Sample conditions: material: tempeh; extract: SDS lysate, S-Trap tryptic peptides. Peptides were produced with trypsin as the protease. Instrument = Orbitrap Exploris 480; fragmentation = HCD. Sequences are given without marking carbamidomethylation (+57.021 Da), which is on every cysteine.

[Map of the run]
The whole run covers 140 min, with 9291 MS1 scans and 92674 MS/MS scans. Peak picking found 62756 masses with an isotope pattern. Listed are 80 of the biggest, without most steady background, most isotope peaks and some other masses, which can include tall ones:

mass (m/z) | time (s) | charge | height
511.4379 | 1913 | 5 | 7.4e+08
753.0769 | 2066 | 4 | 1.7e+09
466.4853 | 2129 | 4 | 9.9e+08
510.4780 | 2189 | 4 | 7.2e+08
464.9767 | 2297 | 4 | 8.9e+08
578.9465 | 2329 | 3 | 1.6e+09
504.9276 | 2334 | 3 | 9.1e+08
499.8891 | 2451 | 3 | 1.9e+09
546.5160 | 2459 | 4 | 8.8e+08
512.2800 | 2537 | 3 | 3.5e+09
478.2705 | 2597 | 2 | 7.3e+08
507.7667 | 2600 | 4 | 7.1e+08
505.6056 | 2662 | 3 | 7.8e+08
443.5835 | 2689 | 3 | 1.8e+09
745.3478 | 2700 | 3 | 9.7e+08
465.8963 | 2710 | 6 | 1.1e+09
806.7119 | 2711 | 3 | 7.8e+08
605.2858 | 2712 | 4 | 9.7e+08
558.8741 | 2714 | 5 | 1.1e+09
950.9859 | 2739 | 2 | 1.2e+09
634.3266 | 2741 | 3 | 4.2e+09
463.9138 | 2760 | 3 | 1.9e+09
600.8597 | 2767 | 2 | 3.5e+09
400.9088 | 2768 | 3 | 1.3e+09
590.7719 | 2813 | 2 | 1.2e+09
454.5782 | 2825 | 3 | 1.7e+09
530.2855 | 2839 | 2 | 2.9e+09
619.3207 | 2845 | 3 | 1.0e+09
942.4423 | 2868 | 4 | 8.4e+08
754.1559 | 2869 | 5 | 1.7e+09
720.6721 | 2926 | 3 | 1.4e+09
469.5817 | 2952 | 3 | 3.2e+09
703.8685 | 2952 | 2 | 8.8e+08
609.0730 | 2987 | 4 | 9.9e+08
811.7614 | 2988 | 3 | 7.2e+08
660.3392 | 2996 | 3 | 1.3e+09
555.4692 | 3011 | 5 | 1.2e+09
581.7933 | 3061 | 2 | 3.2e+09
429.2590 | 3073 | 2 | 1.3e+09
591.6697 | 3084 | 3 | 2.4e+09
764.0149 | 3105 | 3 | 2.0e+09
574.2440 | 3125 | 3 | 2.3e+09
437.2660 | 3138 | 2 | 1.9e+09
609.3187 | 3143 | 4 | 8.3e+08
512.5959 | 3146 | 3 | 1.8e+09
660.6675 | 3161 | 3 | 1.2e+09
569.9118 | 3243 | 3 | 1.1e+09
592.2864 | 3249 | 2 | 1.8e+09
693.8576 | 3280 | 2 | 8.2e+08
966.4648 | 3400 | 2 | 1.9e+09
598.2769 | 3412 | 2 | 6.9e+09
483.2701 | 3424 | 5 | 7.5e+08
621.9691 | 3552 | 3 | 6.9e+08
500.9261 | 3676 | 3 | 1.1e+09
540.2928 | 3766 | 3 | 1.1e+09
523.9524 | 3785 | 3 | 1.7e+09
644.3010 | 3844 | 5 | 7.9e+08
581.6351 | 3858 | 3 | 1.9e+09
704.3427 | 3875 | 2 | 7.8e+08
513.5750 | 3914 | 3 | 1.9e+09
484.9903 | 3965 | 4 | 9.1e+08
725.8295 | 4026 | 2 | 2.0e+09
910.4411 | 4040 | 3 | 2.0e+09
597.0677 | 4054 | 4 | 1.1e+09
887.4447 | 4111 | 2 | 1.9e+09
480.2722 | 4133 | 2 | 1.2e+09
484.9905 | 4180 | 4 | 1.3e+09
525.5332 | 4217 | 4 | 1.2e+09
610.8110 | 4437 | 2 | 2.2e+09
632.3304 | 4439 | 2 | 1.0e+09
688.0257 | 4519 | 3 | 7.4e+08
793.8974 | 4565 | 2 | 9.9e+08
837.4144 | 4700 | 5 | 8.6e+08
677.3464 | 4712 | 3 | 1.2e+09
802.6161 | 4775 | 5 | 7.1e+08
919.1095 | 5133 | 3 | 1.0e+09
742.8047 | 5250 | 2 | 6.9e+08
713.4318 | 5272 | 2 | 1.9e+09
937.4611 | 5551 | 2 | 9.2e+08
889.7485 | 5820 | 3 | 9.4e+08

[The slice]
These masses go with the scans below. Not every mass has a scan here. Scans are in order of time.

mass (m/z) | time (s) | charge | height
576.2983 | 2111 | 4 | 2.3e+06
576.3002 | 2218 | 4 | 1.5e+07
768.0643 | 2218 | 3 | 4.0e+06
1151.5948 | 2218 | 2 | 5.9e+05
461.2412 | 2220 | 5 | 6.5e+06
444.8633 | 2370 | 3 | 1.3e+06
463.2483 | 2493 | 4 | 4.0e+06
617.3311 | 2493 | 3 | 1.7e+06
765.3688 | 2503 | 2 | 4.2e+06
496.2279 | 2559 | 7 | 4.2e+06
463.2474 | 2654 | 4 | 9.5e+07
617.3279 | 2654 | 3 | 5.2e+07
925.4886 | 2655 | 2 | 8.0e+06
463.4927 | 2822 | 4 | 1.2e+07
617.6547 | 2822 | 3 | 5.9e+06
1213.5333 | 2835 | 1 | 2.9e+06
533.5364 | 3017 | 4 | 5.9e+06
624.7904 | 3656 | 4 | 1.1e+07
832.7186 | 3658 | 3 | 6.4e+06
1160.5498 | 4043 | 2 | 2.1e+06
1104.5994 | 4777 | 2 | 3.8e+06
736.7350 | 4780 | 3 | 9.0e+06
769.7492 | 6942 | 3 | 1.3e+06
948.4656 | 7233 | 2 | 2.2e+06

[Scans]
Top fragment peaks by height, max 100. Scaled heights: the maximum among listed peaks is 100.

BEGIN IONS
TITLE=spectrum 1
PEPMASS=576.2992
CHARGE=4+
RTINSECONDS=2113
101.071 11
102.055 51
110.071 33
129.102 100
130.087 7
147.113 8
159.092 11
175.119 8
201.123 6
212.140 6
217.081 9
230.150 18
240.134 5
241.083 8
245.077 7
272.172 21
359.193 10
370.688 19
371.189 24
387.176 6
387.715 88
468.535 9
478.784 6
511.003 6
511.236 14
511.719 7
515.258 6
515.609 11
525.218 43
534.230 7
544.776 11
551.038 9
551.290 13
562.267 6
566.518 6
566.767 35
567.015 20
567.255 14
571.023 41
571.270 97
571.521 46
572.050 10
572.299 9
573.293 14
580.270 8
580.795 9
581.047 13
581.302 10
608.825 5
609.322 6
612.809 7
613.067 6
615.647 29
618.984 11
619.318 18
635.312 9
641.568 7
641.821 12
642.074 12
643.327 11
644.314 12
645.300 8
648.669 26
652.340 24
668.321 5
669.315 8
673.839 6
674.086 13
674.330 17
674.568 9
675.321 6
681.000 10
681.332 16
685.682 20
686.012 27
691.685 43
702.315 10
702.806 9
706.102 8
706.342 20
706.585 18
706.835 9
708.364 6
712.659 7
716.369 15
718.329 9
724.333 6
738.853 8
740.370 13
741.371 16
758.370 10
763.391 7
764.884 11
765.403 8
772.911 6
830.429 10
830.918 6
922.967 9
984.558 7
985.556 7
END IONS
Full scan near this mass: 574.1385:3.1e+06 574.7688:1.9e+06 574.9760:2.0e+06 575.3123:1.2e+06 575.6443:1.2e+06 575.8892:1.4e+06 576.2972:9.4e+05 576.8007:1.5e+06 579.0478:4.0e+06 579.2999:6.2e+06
Peak identities:
  175.119 y(1)
  387.715 y(7)^2
  544.776 y(10)^2
  608.825 y(11)^2
  652.340 y(12)^2
  716.369 y(13)^2
  772.911 y(14)^2
  515.609 y(14)^3
  830.429 y(15)^2
  922.967 y(17)^2
  615.647 y(17)^3
  648.669 y(18)^3
  691.685 y(19)^3
  551.038 y(20)^4
  230.150 b(2)
  359.193 b(3)
  758.370 b(7)
  764.884 b(14)^2
  212.140 b(2)-H2O
  101.071 Q immonium
  102.055 E immonium
  551.290 y(20)^4 M+1
  609.322 y(11)^2 M+1
Leading candidate: TKEVGQDIQSKAQDTREAAAR
Confidence: confident
Competing matches: none in contention

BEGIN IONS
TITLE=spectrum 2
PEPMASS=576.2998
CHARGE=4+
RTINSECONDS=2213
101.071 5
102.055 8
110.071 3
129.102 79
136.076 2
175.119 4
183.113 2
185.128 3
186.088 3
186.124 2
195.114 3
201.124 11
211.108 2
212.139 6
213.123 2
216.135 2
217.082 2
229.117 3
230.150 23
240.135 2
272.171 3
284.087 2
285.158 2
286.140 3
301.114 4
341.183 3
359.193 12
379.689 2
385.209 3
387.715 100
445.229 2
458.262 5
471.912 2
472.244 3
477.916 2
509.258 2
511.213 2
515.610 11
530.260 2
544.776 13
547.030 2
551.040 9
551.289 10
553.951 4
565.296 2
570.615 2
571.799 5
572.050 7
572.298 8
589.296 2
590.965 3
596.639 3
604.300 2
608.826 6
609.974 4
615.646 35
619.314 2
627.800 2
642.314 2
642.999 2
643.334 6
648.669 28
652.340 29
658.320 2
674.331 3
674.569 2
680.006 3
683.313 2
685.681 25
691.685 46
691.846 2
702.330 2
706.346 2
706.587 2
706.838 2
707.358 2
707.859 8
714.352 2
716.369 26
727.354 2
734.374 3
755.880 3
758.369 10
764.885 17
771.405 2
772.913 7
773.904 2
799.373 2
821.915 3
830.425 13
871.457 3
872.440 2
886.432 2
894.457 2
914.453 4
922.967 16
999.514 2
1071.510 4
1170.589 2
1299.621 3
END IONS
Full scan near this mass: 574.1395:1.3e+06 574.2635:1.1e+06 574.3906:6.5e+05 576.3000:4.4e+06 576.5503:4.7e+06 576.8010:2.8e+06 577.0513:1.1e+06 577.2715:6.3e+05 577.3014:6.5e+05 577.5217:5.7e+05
The same precursor as scan 1, but 2 min later. Recurring here: that scan's y(14)^2, y(14)^3, y(15)^2, y(17)^2, y(17)^3, y(18)^3, y(19)^3 and y(20)^4.
Peak identities:
  175.119 y(1)
  387.715 y(7)^2
  445.229 y(8)^2
  509.258 y(9)^2
  544.776 y(10)^2
  608.826 y(11)^2
  652.340 y(12)^2
  716.369 y(13)^2
  477.916 y(13)^3
  772.913 y(14)^2
  515.610 y(14)^3
  830.425 y(15)^2
  553.951 y(15)^3
  894.457 y(16)^2
  596.639 y(16)^3
  922.967 y(17)^2
  615.646 y(17)^3
  648.669 y(18)^3
  691.685 y(19)^3
  734.374 y(20)^3
  551.040 y(20)^4
  230.150 b(2)
  359.193 b(3)
  458.262 b(4)
  758.369 b(7)
  379.689 b(7)^2
  871.457 b(8)
  999.514 b(9)
  471.912 b(13)^3
  764.885 b(14)^2
  1071.510 y(10)-NH3
  707.859 y(13)-NH3^2
  821.915 y(15)-NH3^2
  914.453 y(17)-NH3^2
  212.139 b(2)-H2O
  213.123 b(2)-NH3
  341.183 b(3)-H2O
  755.880 b(14)-H2O^2
  571.799 parent-H2O^4
  186.088 int. GQ
  201.124 int. EV-CO
  211.108 int. EV-H2O
  216.135 int. SK
  217.082 int. DT
  229.117 int. EV
  285.158 int. VGQ
  286.140 int. EVG
  301.114 int. GQD
  101.071 Q immonium
  102.055 E immonium
  472.244 b(13)^3 M+1
  551.289 y(20)^4 M+1
  572.050 parent-H2O^4 M+1
  572.298 parent-H2O^4 M+2
Leading candidate: TKEVGQDIQSKAQDTREAAAR
Confidence: confident
Competing matches: none in contention

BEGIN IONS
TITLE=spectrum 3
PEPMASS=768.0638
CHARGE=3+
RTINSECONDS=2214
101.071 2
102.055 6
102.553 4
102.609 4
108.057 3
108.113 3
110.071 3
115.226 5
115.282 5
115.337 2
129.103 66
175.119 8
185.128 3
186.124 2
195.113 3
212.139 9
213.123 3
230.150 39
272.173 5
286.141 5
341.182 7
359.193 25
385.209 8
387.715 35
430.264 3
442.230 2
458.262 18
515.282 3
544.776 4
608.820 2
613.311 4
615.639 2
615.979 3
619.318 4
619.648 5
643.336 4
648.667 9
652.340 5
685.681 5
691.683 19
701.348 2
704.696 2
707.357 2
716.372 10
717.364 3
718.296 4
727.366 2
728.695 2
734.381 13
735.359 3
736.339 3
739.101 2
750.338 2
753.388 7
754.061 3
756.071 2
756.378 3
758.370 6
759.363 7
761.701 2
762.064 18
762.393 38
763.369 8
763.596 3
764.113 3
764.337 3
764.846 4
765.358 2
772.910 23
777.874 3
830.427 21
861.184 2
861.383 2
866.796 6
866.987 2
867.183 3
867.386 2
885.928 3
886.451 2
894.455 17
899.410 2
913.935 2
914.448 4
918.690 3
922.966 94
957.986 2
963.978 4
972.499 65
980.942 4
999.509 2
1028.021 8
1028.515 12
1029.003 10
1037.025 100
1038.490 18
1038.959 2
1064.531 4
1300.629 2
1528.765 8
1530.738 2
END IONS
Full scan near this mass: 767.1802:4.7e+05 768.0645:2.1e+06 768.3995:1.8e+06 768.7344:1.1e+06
The same neutral mass as scan 2, in a different charge state and at about the same time. Shared peaks include scan 2's y(13)^2, y(14)^2, y(15)^2, y(16)^2, y(17)^2, y(18)^3, y(19)^3 and y(20)^3.
Peak identities:
  175.119 y(1)
  387.715 y(7)^2
  544.776 y(10)^2
  608.820 y(11)^2
  652.340 y(12)^2
  716.372 y(13)^2
  772.910 y(14)^2
  830.427 y(15)^2
  894.455 y(16)^2
  922.966 y(17)^2
  972.499 y(18)^2
  648.667 y(18)^3
  1037.025 y(19)^2
  691.683 y(19)^3
  734.381 y(20)^3
  230.150 b(2)
  359.193 b(3)
  458.262 b(4)
  515.282 b(5)
  643.336 b(6)
  758.370 b(7)
  999.509 b(9)
  1528.765 b(14)
  957.986 b(17)^2
  1064.531 b(20)^2
  914.448 y(17)-NH3^2
  963.978 y(18)-NH3^2
  1028.021 y(19)-H2O^2
  1028.515 y(19)-NH3^2
  212.139 b(2)-H2O
  213.123 b(2)-NH3
  341.182 b(3)-H2O
  756.378 b(14)-NH3^2
  430.264 a(4)
  762.064 parent-H2O^3
  762.393 parent-NH3^3
  286.141 int. EVG
  101.071 Q immonium
  102.055 E immonium
Leading candidate: TKEVGQDIQSKAQDTREAAAR
Confidence: confident
Competing matches: none in contention

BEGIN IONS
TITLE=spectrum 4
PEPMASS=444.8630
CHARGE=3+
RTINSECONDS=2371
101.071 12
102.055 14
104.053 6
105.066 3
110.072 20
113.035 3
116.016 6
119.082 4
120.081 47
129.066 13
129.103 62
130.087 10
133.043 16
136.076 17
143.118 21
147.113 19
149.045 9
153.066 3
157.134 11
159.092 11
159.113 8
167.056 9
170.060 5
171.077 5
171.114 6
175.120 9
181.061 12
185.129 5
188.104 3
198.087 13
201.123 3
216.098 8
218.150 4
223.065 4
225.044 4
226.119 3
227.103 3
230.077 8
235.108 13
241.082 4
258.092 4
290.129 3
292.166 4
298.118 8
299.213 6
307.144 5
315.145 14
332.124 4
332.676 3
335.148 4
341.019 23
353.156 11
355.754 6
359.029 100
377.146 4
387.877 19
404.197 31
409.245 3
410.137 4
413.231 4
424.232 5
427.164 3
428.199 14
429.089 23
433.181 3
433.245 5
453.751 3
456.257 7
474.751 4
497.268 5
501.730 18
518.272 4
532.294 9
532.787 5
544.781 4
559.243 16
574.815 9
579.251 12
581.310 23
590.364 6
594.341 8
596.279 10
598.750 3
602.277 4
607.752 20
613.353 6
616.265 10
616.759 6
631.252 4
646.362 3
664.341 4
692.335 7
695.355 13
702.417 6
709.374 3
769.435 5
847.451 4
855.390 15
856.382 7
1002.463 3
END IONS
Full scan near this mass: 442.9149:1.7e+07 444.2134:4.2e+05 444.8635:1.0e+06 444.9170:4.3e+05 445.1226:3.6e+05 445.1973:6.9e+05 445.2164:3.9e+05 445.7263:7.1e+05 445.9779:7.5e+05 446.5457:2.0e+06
Peak identities:
  147.113 y(1)
  307.144 y(2)
  404.197 y(3)
  532.294 y(4)
  695.355 y(5)
  855.390 y(6)
  428.199 y(6)^2
  1002.463 y(7)
  501.730 y(7)^2
  559.243 y(8)^2
  616.265 y(9)^2
  216.098 b(2)
  129.103 y(1)-H2O
  130.087 y(1)-NH3
  607.752 y(9)-NH3^2
  198.087 b(2)-H2O
  188.104 a(2)
  377.146 int. NDF
  120.081 F immonium
  133.043 C(cam) immonium
  136.076 Y immonium
Leading candidate: TNDFCYKPCK
Confidence: confident
Competing matches: none in contention

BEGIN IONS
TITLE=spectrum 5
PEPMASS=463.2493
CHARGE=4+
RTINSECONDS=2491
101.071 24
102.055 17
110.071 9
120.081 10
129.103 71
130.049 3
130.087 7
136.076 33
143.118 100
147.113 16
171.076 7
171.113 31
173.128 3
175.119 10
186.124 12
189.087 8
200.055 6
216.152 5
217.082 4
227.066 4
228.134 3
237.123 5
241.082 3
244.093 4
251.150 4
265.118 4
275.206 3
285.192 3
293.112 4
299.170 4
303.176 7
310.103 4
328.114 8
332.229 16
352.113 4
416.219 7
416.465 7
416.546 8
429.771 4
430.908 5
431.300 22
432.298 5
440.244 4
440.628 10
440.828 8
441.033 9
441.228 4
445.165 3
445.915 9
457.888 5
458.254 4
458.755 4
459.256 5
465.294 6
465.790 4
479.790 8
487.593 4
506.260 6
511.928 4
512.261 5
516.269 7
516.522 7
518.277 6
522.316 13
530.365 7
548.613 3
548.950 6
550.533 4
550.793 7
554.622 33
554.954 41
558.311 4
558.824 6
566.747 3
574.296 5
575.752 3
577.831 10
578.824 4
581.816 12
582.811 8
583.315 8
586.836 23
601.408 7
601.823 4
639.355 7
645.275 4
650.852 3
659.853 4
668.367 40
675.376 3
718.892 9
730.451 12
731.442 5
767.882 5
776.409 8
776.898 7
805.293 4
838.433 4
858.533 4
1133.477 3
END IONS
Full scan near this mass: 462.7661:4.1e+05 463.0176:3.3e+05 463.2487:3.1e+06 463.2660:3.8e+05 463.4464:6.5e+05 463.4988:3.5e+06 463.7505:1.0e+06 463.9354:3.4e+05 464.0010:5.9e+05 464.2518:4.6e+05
Peak identities:
  147.113 y(1)
  275.206 y(2)
  332.229 y(3)
  431.300 y(4)
  216.152 y(4)^2
  530.365 y(5)
  601.408 y(6)
  730.451 y(7)
  858.533 y(8)
  429.771 y(8)^2
  465.294 y(9)^2
  522.316 y(10)^2
  586.836 y(11)^2
  668.367 y(12)^2
  445.915 y(12)^3
  718.892 y(13)^2
  776.409 y(14)^2
  171.113 b(2)
  299.170 b(3)
  129.103 y(1)-H2O
  130.087 y(1)-NH3
  577.831 y(11)-H2O^2
  659.853 y(12)-NH3^2
  767.882 y(14)-NH3^2
  143.118 a(2)
  186.124 int. GK
  189.087 int. DT-CO
  217.082 int. DT
  228.134 int. VQ
  237.123 int. TY-CO
  244.093 int. QD
  265.118 int. TY
  285.192 int. VGK
  293.112 int. YE
  101.071 Q immonium
  102.055 E immonium
  136.076 Y immonium
Leading candidate: AVQDTYENAKEAVVGKK
Confidence: confident
Competing matches: none in contention

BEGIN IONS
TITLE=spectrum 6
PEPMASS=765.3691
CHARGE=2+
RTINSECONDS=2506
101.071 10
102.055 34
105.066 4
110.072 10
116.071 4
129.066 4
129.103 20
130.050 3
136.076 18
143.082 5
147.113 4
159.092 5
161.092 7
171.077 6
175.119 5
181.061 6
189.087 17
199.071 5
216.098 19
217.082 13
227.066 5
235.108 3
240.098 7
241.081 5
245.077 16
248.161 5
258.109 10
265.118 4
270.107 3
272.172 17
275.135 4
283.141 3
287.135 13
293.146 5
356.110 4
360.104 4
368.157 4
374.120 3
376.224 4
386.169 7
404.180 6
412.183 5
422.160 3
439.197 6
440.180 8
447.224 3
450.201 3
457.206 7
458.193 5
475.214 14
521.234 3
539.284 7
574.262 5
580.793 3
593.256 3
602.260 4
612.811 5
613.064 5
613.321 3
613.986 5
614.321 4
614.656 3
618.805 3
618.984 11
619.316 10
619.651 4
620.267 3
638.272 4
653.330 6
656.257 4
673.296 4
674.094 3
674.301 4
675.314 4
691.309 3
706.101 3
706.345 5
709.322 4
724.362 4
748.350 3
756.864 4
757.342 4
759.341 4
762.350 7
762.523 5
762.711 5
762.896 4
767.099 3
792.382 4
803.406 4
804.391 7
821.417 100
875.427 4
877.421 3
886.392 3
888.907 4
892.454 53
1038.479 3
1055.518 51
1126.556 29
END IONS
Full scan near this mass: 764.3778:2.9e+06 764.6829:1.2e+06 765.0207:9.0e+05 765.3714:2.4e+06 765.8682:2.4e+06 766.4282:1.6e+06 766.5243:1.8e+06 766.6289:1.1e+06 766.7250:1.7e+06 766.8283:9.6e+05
Peak identities:
  147.113 y(1)
  248.161 y(2)
  376.224 y(3)
  539.284 y(4)
  653.330 y(5)
  724.362 y(6)
  821.417 y(7)
  892.454 y(8)
  1055.518 y(9)
  1126.556 y(10)
  189.087 b(2)
  404.180 b(4)
  475.214 b(5)
  638.272 b(6)
  709.322 b(7)
  129.103 y(1)-H2O
  706.345 y(6)-H2O
  803.406 y(7)-H2O
  804.391 y(7)-NH3
  875.427 y(8)-NH3
  1038.479 y(9)-NH3
  618.805 y(11)-H2O^2
  171.077 b(2)-H2O
  258.109 b(3)-H2O
  386.169 b(4)-H2O
  457.206 b(5)-H2O
  458.193 b(5)-NH3
  620.267 b(6)-H2O
  691.309 b(7)-H2O
  161.092 a(2)
  447.224 a(5)
  756.864 parent-NH3^2
  216.098 int. SQ
  235.108 int. AY
  283.141 int. PAN
  287.135 int. SQA
  450.201 int. SQAY
  574.262 int. PANYQ
  675.314 int. PANYQT
  101.071 Q immonium
  136.076 Y immonium
Leading candidate: STSQAYAPANYQTK
Confidence: confident
Competing matches: none in contention

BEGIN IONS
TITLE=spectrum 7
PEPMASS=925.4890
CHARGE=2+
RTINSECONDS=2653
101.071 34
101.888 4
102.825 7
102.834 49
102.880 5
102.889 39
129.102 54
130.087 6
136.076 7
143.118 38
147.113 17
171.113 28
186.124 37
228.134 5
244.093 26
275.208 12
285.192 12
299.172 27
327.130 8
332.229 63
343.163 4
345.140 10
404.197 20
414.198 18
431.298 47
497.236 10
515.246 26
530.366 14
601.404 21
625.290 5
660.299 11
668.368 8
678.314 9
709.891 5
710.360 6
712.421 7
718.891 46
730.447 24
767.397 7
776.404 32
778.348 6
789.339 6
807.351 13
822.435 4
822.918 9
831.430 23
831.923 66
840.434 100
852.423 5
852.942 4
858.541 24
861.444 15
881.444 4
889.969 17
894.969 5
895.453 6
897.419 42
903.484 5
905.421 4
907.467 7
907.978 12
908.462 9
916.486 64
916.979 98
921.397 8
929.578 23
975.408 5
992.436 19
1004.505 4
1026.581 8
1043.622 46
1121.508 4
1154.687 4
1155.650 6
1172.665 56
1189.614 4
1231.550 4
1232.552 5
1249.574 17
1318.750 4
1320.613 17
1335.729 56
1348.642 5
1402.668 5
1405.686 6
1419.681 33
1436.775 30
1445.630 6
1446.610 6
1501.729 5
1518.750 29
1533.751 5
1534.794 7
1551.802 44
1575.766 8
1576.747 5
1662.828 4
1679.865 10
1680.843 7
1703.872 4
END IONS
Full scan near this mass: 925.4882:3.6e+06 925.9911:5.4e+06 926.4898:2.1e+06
Same neutral mass as scan 5, in a different charge state, but 3 min later. The peaks in common include scan 5's y(4), y(5), y(6), y(7), y(8), y(12)^2, y(13)^2 and y(14)^2.
Peak identities:
  147.113 y(1)
  275.208 y(2)
  332.229 y(3)
  431.298 y(4)
  530.366 y(5)
  601.404 y(6)
  730.447 y(7)
  858.541 y(8)
  929.578 y(9)
  1043.622 y(10)
  1172.665 y(11)
  1335.729 y(12)
  668.368 y(12)^2
  1436.775 y(13)
  718.891 y(13)^2
  1551.802 y(14)
  776.404 y(14)^2
  1679.865 y(15)
  840.434 y(15)^2
  889.969 y(16)^2
  171.113 b(2)
  299.172 b(3)
  414.198 b(4)
  515.246 b(5)
  678.314 b(6)
  807.351 b(7)
  921.397 b(8)
  992.436 b(9)
  1249.574 b(11)
  625.290 b(11)^2
  1320.613 b(12)
  1419.681 b(13)
  1518.750 b(14)
  1575.766 b(15)
  1703.872 b(16)
  129.102 y(1)-H2O
  130.087 y(1)-NH3
  709.891 y(13)-H2O^2
  767.397 y(14)-H2O^2
  1662.828 y(15)-NH3
  831.430 y(15)-H2O^2
  831.923 y(15)-NH3^2
  497.236 b(5)-H2O
  660.299 b(6)-H2O
  789.339 b(7)-H2O
  975.408 b(9)-NH3
  1231.550 b(11)-H2O
  1232.552 b(11)-NH3
  1501.729 b(14)-NH3
  143.118 a(2)
  916.486 parent-H2O^2
  916.979 parent-NH3^2
  186.124 int. GK
  228.134 int. VQ
  244.093 int. QD
  285.192 int. VGK
  327.130 int. QDT-H2O
  343.163 int. VQD
  345.140 int. QDT
  101.071 Q immonium
  136.076 Y immonium
Leading candidate: AVQDTYENAKEAVVGKK
Confidence: confident
Competing matches: none in contention

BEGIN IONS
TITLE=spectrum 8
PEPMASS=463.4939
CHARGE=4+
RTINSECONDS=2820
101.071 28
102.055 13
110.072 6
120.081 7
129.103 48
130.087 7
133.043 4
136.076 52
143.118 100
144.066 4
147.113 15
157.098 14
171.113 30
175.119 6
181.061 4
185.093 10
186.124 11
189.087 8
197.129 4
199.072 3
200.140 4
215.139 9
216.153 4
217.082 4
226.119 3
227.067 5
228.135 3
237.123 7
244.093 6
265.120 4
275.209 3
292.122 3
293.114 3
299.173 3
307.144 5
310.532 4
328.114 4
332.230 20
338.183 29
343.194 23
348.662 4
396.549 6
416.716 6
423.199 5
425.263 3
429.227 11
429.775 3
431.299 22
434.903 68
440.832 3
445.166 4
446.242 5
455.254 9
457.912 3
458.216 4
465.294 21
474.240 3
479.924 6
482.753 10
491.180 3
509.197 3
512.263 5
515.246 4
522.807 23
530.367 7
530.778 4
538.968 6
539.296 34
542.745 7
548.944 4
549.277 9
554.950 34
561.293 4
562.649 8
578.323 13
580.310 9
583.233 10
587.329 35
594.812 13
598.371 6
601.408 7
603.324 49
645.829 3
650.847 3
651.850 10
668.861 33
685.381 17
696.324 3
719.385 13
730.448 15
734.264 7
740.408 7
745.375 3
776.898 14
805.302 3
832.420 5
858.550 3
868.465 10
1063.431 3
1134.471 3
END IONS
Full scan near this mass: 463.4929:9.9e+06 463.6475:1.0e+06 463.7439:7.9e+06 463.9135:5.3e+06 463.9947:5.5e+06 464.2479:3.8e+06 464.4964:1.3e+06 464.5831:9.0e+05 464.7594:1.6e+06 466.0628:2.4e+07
Relative to scan 5, the neutral mass is about 0.98 Da heavier. The peaks in common include scan 5's y(4), y(4)^2, y(5), y(6), y(7), y(8), y(8)^2 and y(9)^2. Shifted by that mass, divided by the ion's charge: scan 5's y(10)^2 to 522.807, y(11)^2 to 587.329, y(12)^2 to 668.861, y(12)^3 to 446.242, y(13)^2 to 719.385.
Peak identities:
  147.113 y(1)
  275.209 y(2)
  332.230 y(3)
  431.299 y(4)
  216.153 y(4)^2
  530.367 y(5)
  601.408 y(6)
  730.448 y(7)
  858.550 y(8)
  429.775 y(8)^2
  465.294 y(9)^2
  310.532 y(9)^3
  522.807 y(10)^2
  587.329 y(11)^2
  668.861 y(12)^2
  446.242 y(12)^3
  719.385 y(13)^2
  479.924 y(13)^3
  776.898 y(14)^2
  171.113 b(2)
  299.173 b(3)
  515.246 b(5)
  129.103 y(1)-H2O
  130.087 y(1)-NH3
  578.323 y(11)-H2O^2
  832.420 y(15)-NH3^2
  143.118 a(2)
  101.071 Q immonium
  102.055 E immonium
  136.076 Y immonium
Leading candidate: AVQDTYEN[+0.9840]AKEAVVGKK
Confidence: confident
Competing matches: none in contention

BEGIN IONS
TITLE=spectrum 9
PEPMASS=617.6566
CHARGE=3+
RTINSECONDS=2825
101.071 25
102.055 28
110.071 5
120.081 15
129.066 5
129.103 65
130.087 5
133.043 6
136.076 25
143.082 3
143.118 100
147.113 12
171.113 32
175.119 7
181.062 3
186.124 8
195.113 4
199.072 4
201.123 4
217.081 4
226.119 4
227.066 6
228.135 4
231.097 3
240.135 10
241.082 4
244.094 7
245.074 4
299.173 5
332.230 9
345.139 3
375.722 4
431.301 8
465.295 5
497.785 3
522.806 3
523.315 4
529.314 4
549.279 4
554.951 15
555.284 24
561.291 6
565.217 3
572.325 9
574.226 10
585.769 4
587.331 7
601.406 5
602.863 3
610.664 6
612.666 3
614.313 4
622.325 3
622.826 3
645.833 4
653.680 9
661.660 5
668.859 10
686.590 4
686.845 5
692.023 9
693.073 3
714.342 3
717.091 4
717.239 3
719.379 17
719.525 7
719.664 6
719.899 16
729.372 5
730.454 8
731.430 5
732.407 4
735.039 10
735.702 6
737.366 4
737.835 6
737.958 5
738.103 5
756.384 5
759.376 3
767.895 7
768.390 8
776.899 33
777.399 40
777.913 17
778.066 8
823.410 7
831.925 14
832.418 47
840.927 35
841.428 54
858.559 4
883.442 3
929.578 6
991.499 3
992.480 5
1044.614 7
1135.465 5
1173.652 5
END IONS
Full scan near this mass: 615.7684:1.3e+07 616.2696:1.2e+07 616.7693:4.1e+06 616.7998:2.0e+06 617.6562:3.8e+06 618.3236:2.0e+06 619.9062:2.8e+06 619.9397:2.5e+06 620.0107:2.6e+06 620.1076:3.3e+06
The same neutral mass as scan 8, at another charge and at about the same time. Recurring here: that scan's y(6), y(7), y(9)^2, y(10)^2, y(11)^2, y(12)^2, y(13)^2 and y(14)^2.
Peak identities:
  147.113 y(1)
  332.230 y(3)
  431.301 y(4)
  601.406 y(6)
  730.454 y(7)
  929.578 y(9)
  465.295 y(9)^2
  1044.614 y(10)
  522.806 y(10)^2
  1173.652 y(11)
  587.331 y(11)^2
  668.859 y(12)^2
  719.379 y(13)^2
  776.899 y(14)^2
  840.927 y(15)^2
  171.113 b(2)
  299.173 b(3)
  129.103 y(1)-H2O
  130.087 y(1)-NH3
  767.895 y(14)-H2O^2
  768.390 y(14)-NH3^2
  831.925 y(15)-H2O^2
  832.418 y(15)-NH3^2
  143.118 a(2)
  345.139 int. QDT
  101.071 Q immonium
  102.055 E immonium
  136.076 Y immonium
  777.399 y(14)^2 M+1
  841.428 y(15)^2 M+1
Leading candidate: AVQDTYEN[+0.9840]AKEAVVGKK
Confidence: confident
Competing matches: none in contention

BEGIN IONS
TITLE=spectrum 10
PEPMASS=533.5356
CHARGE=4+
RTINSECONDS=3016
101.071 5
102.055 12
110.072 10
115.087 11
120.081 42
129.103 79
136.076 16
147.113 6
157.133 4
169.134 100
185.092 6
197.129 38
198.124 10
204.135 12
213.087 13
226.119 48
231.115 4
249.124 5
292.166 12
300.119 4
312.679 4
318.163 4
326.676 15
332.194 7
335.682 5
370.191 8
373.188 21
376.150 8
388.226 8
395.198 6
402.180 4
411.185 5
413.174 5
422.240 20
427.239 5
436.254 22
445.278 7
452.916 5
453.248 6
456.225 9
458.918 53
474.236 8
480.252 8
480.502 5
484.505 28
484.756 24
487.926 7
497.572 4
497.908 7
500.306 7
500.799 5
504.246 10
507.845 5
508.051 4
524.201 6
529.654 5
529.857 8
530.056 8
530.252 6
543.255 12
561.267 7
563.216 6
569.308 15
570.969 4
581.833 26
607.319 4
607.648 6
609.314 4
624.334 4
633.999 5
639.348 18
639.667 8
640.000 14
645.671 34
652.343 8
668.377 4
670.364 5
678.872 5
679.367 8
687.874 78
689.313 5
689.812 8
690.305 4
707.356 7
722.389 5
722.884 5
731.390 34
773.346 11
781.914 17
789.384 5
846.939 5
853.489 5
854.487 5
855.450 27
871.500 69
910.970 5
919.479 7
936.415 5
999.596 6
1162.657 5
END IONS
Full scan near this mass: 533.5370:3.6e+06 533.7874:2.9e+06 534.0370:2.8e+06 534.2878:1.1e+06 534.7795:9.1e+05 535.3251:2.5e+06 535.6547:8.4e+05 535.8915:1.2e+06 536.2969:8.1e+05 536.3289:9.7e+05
Peak identities:
  147.113 y(1)
  204.135 y(2)
  332.194 y(3)
  445.278 y(4)
  871.500 y(8)
  436.254 y(8)^2
  999.596 y(9)
  500.306 y(9)^2
  1162.657 y(10)
  581.833 y(10)^2
  388.226 y(10)^3
  639.348 y(11)^2
  687.874 y(12)^2
  458.918 y(12)^3
  731.390 y(13)^2
  487.926 y(13)^3
  781.914 y(14)^2
  855.450 y(15)^2
  919.479 y(16)^2
  645.671 y(17)^3
  484.505 y(17)^4
  197.129 b(2)
  422.240 b(4)
  569.308 b(5)
  670.364 b(6)
  129.103 y(1)-H2O
  853.489 y(8)-H2O
  678.872 y(12)-H2O^2
  679.367 y(12)-NH3^2
  722.389 y(13)-H2O^2
  722.884 y(13)-NH3^2
  846.939 y(15)-NH3^2
  910.970 y(16)-NH3^2
  652.343 b(6)-H2O
  169.134 a(2)
  185.092 int. SP
  198.124 int. PQ-CO
  213.087 int. PD
  226.119 int. PQ
  231.115 int. FT-H2O
  249.124 int. FT
  292.166 int. YK
  300.119 int. SPD
  373.188 int. PQF
  376.150 int. PDY
  474.236 int. PQFT
  504.246 int. PDYK
  561.267 int. PQFTS
  668.377 int. PSNKLQ
  101.071 Q immonium
  120.081 F immonium
  136.076 Y immonium
  484.756 y(17)^4 M+1
  854.487 y(8)-H2O M+1
Leading candidate: PVPQFTSPDYKPSNKLQGK
Confidence: confident
Competing matches: none in contention

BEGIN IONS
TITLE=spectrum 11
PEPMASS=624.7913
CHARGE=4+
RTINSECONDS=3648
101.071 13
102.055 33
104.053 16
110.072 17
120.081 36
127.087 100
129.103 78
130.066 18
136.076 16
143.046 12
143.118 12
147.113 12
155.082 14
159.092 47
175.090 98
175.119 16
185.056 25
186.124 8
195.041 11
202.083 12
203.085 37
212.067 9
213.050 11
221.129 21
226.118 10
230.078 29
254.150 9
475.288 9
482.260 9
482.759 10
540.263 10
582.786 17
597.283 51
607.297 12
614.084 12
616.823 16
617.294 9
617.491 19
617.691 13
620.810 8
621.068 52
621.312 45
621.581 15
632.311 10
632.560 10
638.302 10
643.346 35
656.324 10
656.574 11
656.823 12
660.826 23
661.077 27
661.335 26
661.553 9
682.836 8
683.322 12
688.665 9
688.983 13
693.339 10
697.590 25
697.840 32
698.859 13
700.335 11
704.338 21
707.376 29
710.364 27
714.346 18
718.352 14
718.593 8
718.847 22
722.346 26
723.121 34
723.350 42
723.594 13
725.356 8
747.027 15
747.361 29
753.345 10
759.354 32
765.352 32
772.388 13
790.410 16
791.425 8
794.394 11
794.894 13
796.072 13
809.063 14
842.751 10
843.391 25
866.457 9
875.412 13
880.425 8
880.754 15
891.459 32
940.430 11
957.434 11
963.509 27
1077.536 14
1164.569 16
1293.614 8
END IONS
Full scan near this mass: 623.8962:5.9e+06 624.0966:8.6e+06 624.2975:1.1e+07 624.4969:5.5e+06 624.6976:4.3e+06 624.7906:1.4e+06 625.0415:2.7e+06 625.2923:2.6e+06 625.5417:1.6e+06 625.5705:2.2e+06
Peak identities:
  147.113 y(1)
  475.288 y(4)
  221.129 y(5)^3
  790.410 y(6)
  891.459 y(7)
  1077.536 y(8)
  1164.569 y(9)
  582.786 y(9)^2
  1293.614 y(10)
  682.836 y(11)^2
  718.352 y(12)^2
  875.412 y(15)^2
  688.665 y(18)^3
  722.346 y(19)^3
  765.352 y(20)^3
  203.085 b(2)
  129.103 y(1)-H2O
  130.066 y(2)-NH3^2
  638.302 y(10)-H2O^2
  175.090 a(2)
  101.071 Q immonium
  102.055 E immonium
  104.053 M immonium
  159.092 W immonium
Leading candidate: AMETGKEGQEAAESWTEWAKEK
Confidence: confident
Competing matches: none in contention
Another precursor seems to contribute: DNTFNTWKEQHQHDENKPGVIGSMFR (5+, m/z 623.90): y(1) 175.119, b(2) 230.078, y(4) 540.263, y(5) 597.283, y(6) 710.364, y(8) 866.457, y(9) 963.509

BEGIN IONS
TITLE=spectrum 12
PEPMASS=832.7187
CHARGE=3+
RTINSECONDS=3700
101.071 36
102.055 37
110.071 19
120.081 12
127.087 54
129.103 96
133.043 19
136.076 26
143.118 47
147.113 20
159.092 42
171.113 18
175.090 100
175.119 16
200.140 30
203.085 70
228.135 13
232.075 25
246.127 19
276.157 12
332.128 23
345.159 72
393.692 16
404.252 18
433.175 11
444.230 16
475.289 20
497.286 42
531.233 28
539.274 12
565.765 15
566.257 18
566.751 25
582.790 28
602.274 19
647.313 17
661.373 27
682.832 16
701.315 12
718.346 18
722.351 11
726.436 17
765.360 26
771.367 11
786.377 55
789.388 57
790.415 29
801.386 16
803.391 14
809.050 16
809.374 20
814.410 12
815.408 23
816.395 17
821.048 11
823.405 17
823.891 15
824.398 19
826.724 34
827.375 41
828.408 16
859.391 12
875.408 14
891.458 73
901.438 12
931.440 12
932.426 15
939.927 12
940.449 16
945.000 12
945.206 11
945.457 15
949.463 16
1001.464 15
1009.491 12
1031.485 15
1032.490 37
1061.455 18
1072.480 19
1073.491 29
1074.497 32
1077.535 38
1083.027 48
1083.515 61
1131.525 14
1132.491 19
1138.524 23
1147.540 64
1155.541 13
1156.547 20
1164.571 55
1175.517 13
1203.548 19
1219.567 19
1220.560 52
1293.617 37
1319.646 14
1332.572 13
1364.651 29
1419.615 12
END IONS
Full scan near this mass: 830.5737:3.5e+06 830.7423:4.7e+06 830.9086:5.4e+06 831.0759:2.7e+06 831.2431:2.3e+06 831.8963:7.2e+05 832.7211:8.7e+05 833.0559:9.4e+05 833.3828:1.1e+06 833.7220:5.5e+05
The same neutral mass as scan 11, at another charge. The peaks in common include scan 11's y(8), y(9), y(9)^2, y(10), y(11)^2, y(12)^2, y(15)^2 and y(20)^3.
Peak identities:
  147.113 y(1)
  276.157 y(2)
  404.252 y(3)
  475.289 y(4)
  661.373 y(5)
  790.415 y(6)
  891.458 y(7)
  1077.535 y(8)
  539.274 y(8)^2
  1164.571 y(9)
  582.790 y(9)^2
  1293.617 y(10)
  647.313 y(10)^2
  1364.651 y(11)
  682.832 y(11)^2
  718.346 y(12)^2
  875.408 y(15)^2
  939.927 y(16)^2
  1032.490 y(18)^2
  1083.027 y(19)^2
  1147.540 y(20)^2
  765.360 y(20)^3
  203.085 b(2)
  332.128 b(3)
  433.175 b(4)
  932.426 b(9)
  1061.455 b(10)
  531.233 b(10)^2
  1132.491 b(11)
  566.751 b(11)^2
  1203.548 b(12)
  602.274 b(12)^2
  1332.572 b(13)
  1419.615 b(14)
  1175.517 b(21)^2
  129.103 y(1)-H2O
  1074.497 y(19)-NH3^2
  1138.524 y(20)-H2O^2
  701.315 b(14)-H2O^2
  175.090 a(2)
  826.724 parent-H2O^3
  200.140 int. AK
  101.071 Q immonium
  102.055 E immonium
  159.092 W immonium
Leading candidate: AMETGKEGQEAAESWTEWAKEK
Confidence: confident
Competing matches: none in contention

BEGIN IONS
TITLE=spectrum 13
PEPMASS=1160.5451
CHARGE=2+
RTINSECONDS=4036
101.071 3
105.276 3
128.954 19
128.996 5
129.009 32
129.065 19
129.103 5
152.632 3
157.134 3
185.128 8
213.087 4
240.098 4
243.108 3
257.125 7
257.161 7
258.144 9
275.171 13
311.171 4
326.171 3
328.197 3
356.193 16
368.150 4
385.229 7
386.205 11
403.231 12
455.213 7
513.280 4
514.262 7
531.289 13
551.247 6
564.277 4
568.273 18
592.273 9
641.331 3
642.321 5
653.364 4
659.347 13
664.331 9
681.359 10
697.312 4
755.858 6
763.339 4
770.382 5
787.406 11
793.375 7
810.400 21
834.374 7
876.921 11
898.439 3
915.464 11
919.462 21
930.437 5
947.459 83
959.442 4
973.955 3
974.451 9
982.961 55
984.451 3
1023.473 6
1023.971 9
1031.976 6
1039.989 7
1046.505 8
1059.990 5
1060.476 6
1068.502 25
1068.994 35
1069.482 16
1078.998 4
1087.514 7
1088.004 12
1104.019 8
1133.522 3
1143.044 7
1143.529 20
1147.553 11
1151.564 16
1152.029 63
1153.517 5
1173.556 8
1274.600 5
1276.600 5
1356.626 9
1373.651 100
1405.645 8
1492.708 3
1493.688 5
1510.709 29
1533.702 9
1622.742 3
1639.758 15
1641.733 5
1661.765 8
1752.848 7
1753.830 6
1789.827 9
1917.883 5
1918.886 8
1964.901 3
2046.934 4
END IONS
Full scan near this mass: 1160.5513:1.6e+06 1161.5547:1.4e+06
Peak identities:
  275.171 y(2)
  403.231 y(3)
  531.289 y(4)
  659.347 y(5)
  787.406 y(6)
  915.464 y(7)
  1046.505 y(8)
  1147.553 y(9)
  1276.600 y(10)
  1373.651 y(11)
  1510.709 y(12)
  755.858 y(12)^2
  1639.758 y(13)
  1752.848 y(14)
  876.921 y(14)^2
  1964.901 y(16)
  982.961 y(16)^2
  1039.989 y(17)^2
  1068.502 y(18)^2
  1104.019 y(19)^2
  185.128 b(2)
  356.193 b(4)
  568.273 b(6)
  681.359 b(7)
  810.400 b(8)
  947.459 b(9)
  1173.556 b(11)
  1274.600 b(12)
  1405.645 b(13)
  1533.702 b(14)
  1661.765 b(15)
  1789.827 b(16)
  1917.883 b(17)
  959.442 b(17)^2
  1023.473 b(18)^2
  129.103 y(1)-H2O
  257.161 y(2)-H2O
  258.144 y(2)-NH3
  386.205 y(3)-NH3
  513.280 y(4)-H2O
  514.262 y(4)-NH3
  642.321 y(5)-NH3
  770.382 y(6)-NH3
  898.439 y(7)-NH3
  1356.626 y(11)-NH3
  1492.708 y(12)-H2O
  1493.688 y(12)-NH3
  973.955 y(16)-H2O^2
  974.451 y(16)-NH3^2
  1059.990 y(18)-NH3^2
  551.247 b(6)-NH3
  664.331 b(7)-NH3
  793.375 b(8)-NH3
  930.437 b(9)-NH3
  1078.998 b(19)-NH3^2
  157.134 a(2)
  328.197 a(4)
  653.364 a(7)
  919.462 a(9)
  129.065 int. AG
  213.087 int. PD
  243.108 int. AGN
  257.125 int. QQ
  326.171 int. PDI
  455.213 int. PDIE
  592.273 int. PDIEH
  101.071 Q immonium
  1023.971 b(18)^2 M+1
  1068.994 y(18)^2 M+1
  1918.886 b(17) M+1
Leading candidate: LAGNPDIEHPETMQQQQQQK
Confidence: probable
Competing matches: none in contention

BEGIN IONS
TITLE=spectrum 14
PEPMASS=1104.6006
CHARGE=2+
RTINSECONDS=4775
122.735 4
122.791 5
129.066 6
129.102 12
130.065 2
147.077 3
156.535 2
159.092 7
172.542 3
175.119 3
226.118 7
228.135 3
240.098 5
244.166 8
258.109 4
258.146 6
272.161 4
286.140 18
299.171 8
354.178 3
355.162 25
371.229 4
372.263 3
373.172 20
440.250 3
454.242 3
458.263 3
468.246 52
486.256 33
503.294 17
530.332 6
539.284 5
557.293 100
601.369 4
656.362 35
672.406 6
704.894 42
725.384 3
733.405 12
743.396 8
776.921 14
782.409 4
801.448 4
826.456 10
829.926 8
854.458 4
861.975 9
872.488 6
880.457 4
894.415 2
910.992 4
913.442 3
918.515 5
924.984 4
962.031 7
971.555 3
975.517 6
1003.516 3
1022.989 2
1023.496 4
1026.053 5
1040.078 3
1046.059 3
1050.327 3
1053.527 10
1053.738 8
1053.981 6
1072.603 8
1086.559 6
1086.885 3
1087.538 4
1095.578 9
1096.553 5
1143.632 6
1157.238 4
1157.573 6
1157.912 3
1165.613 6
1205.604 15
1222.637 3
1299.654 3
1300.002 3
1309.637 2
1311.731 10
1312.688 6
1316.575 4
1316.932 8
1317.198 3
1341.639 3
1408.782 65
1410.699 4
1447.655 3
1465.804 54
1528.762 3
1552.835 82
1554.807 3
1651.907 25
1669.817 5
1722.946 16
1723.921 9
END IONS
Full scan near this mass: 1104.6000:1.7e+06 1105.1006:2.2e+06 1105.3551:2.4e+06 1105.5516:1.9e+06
Peak identities:
  244.166 y(2)
  372.263 y(3)
  530.332 y(5)
  601.369 y(6)
  672.406 y(7)
  801.448 y(8)
  872.488 y(9)
  971.555 y(10)
  1072.603 y(11)
  1143.632 y(12)
  1311.731 y(14)
  1408.782 y(15)
  704.894 y(15)^2
  1465.804 y(16)
  733.405 y(16)^2
  1552.835 y(17)
  776.921 y(17)^2
  1651.907 y(18)
  826.456 y(18)^2
  1722.946 y(19)
  861.975 y(19)^2
  918.515 y(20)^2
  962.031 y(21)^2
  1040.078 y(23)^2
  286.140 b(3)
  373.172 b(4)
  486.256 b(5)
  557.293 b(6)
  656.362 b(7)
  743.396 b(8)
  129.102 y(1)-H2O
  355.162 b(4)-H2O
  468.246 b(5)-H2O
  539.284 b(6)-H2O
  725.384 b(8)-H2O
  782.409 b(9)-H2O
  258.146 a(3)
  458.263 a(5)
  129.066 int. AG
  272.161 int. SLA
  371.229 int. VSLA
  440.250 int. PAATV
Leading candidate: [+42.0106]-SGVSLAVSGPPAATVAEAAGTKPK
Confidence: confident
Competing matches: none in contention

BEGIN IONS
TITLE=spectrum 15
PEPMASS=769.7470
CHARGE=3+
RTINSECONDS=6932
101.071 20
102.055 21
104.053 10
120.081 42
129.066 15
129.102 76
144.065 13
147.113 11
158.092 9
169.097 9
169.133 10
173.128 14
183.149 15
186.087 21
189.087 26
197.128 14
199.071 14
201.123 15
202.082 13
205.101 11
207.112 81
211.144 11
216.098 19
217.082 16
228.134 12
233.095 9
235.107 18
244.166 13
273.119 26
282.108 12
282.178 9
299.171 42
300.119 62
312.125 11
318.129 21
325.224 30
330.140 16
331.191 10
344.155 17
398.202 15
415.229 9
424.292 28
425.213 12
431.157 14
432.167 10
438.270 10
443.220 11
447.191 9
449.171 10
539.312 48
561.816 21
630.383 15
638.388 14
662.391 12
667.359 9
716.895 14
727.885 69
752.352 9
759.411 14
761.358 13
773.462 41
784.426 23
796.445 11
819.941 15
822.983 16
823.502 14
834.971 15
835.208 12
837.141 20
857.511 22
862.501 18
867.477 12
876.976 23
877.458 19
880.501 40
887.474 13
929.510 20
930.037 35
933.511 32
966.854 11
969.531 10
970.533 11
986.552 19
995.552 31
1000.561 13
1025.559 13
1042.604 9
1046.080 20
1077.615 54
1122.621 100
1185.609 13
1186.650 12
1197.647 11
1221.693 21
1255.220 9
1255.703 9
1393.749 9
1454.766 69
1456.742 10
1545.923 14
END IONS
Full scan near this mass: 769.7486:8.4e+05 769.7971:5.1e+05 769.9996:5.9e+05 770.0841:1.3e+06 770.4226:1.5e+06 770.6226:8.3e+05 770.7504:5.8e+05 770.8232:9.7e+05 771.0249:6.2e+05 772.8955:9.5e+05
Peak identities:
  147.113 y(1)
  662.391 y(6)
  862.501 y(8)
  1025.559 y(9)
  1122.621 y(10)
  561.816 y(10)^2
  1221.693 y(11)
  1545.923 y(14)
  773.462 y(14)^2
  822.983 y(15)^2
  880.501 y(16)^2
  930.037 y(17)^2
  995.552 y(18)^2
  1046.080 y(19)^2
  217.082 b(2)
  318.129 b(3)
  449.171 b(4)
  1185.609 b(11)
  129.102 y(1)-H2O
  201.123 y(2)-NH3
  986.552 y(18)-H2O^2
  199.071 b(2)-H2O
  300.119 b(3)-H2O
  431.157 b(4)-H2O
  189.087 a(2)
  325.224 int. PVK
  424.292 int. VPVK
  447.191 int. TMVD
  104.053 M immonium
Leading candidate: DTTMVDVPVKVPYSILMSLAK
Confidence: confident
Competing matches: none in contention

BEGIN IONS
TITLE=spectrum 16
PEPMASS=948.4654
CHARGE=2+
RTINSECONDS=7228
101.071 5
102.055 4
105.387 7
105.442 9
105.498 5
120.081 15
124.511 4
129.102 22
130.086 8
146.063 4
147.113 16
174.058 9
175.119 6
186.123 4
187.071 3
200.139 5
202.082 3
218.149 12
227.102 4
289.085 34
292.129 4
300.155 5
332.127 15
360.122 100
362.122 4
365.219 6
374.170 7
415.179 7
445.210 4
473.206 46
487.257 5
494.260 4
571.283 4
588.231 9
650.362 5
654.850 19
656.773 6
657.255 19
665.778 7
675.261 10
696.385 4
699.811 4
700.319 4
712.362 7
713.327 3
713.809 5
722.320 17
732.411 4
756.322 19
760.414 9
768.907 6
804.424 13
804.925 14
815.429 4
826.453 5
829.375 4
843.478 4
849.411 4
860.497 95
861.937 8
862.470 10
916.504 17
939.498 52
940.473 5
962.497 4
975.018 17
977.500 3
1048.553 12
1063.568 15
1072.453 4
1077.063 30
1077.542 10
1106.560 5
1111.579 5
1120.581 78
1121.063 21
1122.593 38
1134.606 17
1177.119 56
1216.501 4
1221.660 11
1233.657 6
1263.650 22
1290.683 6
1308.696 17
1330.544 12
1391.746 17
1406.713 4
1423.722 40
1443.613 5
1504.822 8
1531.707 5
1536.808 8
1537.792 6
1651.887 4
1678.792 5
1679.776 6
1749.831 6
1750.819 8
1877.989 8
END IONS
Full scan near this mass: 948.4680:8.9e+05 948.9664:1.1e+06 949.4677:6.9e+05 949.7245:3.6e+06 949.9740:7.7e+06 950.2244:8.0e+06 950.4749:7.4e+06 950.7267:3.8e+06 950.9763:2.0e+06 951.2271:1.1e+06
Peak identities:
  147.113 y(1)
  218.149 y(2)
  365.219 y(3)
  494.260 y(4)
  650.362 y(5)
  860.497 y(7)
  1122.593 y(9)
  1221.660 y(10)
  1308.696 y(11)
  654.850 y(11)^2
  1423.722 y(12)
  712.362 y(12)^2
  1536.808 y(13)
  768.907 y(13)^2
  804.424 y(14)^2
  861.937 y(15)^2
  174.058 b(1)
  289.085 b(2)
  360.122 b(3)
  473.206 b(4)
  588.231 b(5)
  675.261 b(6)
  1531.707 b(13)
  129.102 y(1)-H2O
  130.086 y(1)-NH3
  200.139 y(2)-H2O
  843.478 y(7)-NH3
  1290.683 y(11)-H2O
  657.255 b(6)-H2O
  756.322 b(7)-H2O
  146.063 a(1)
  332.127 a(3)
  445.210 a(4)
  187.071 int. DA
  300.155 int. DAI
  415.179 int. DAID
  102.055 E immonium
  120.081 F immonium
  804.925 y(14)^2 M+1
Leading candidate: [+42.0106]-MDAIDSVFDPLREFAK
Confidence: confident
Competing matches: none in contention

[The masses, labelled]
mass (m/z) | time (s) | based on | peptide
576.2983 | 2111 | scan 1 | TKEVGQDIQSKAQDTREAAAR
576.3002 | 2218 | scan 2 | TKEVGQDIQSKAQDTREAAAR
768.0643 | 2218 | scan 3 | TKEVGQDIQSKAQDTREAAAR
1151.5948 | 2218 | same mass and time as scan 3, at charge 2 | TKEVGQDIQSKAQDTREAAAR
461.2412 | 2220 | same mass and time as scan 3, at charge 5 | TKEVGQDIQSKAQDTREAAAR
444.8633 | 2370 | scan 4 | TNDFCYKPCK
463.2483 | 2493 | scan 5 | AVQDTYENAKEAVVGKK
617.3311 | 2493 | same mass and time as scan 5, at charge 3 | AVQDTYENAKEAVVGKK
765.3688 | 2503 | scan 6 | STSQAYAPANYQTK
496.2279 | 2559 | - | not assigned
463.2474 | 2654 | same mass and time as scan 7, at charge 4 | AVQDTYENAKEAVVGKK
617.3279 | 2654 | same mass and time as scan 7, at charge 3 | AVQDTYENAKEAVVGKK
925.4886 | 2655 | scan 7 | AVQDTYENAKEAVVGKK
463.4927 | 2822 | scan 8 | AVQDTYEN[+0.9840]AKEAVVGKK
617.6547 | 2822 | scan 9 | AVQDTYEN[+0.9840]AKEAVVGKK
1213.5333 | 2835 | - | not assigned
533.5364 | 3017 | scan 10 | PVPQFTSPDYKPSNKLQGK
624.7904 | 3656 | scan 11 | AMETGKEGQEAAESWTEWAKEK
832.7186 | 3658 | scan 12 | AMETGKEGQEAAESWTEWAKEK
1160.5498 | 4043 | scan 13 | LAGNPDIEHPETMQQQQQQK
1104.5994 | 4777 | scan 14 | [+42.0106]-SGVSLAVSGPPAATVAEAAGTKPK
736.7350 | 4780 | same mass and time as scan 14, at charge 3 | [+42.0106]-SGVSLAVSGPPAATVAEAAGTKPK
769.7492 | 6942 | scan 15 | DTTMVDVPVKVPYSILMSLAK
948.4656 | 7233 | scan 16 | [+42.0106]-MDAIDSVFDPLREFAK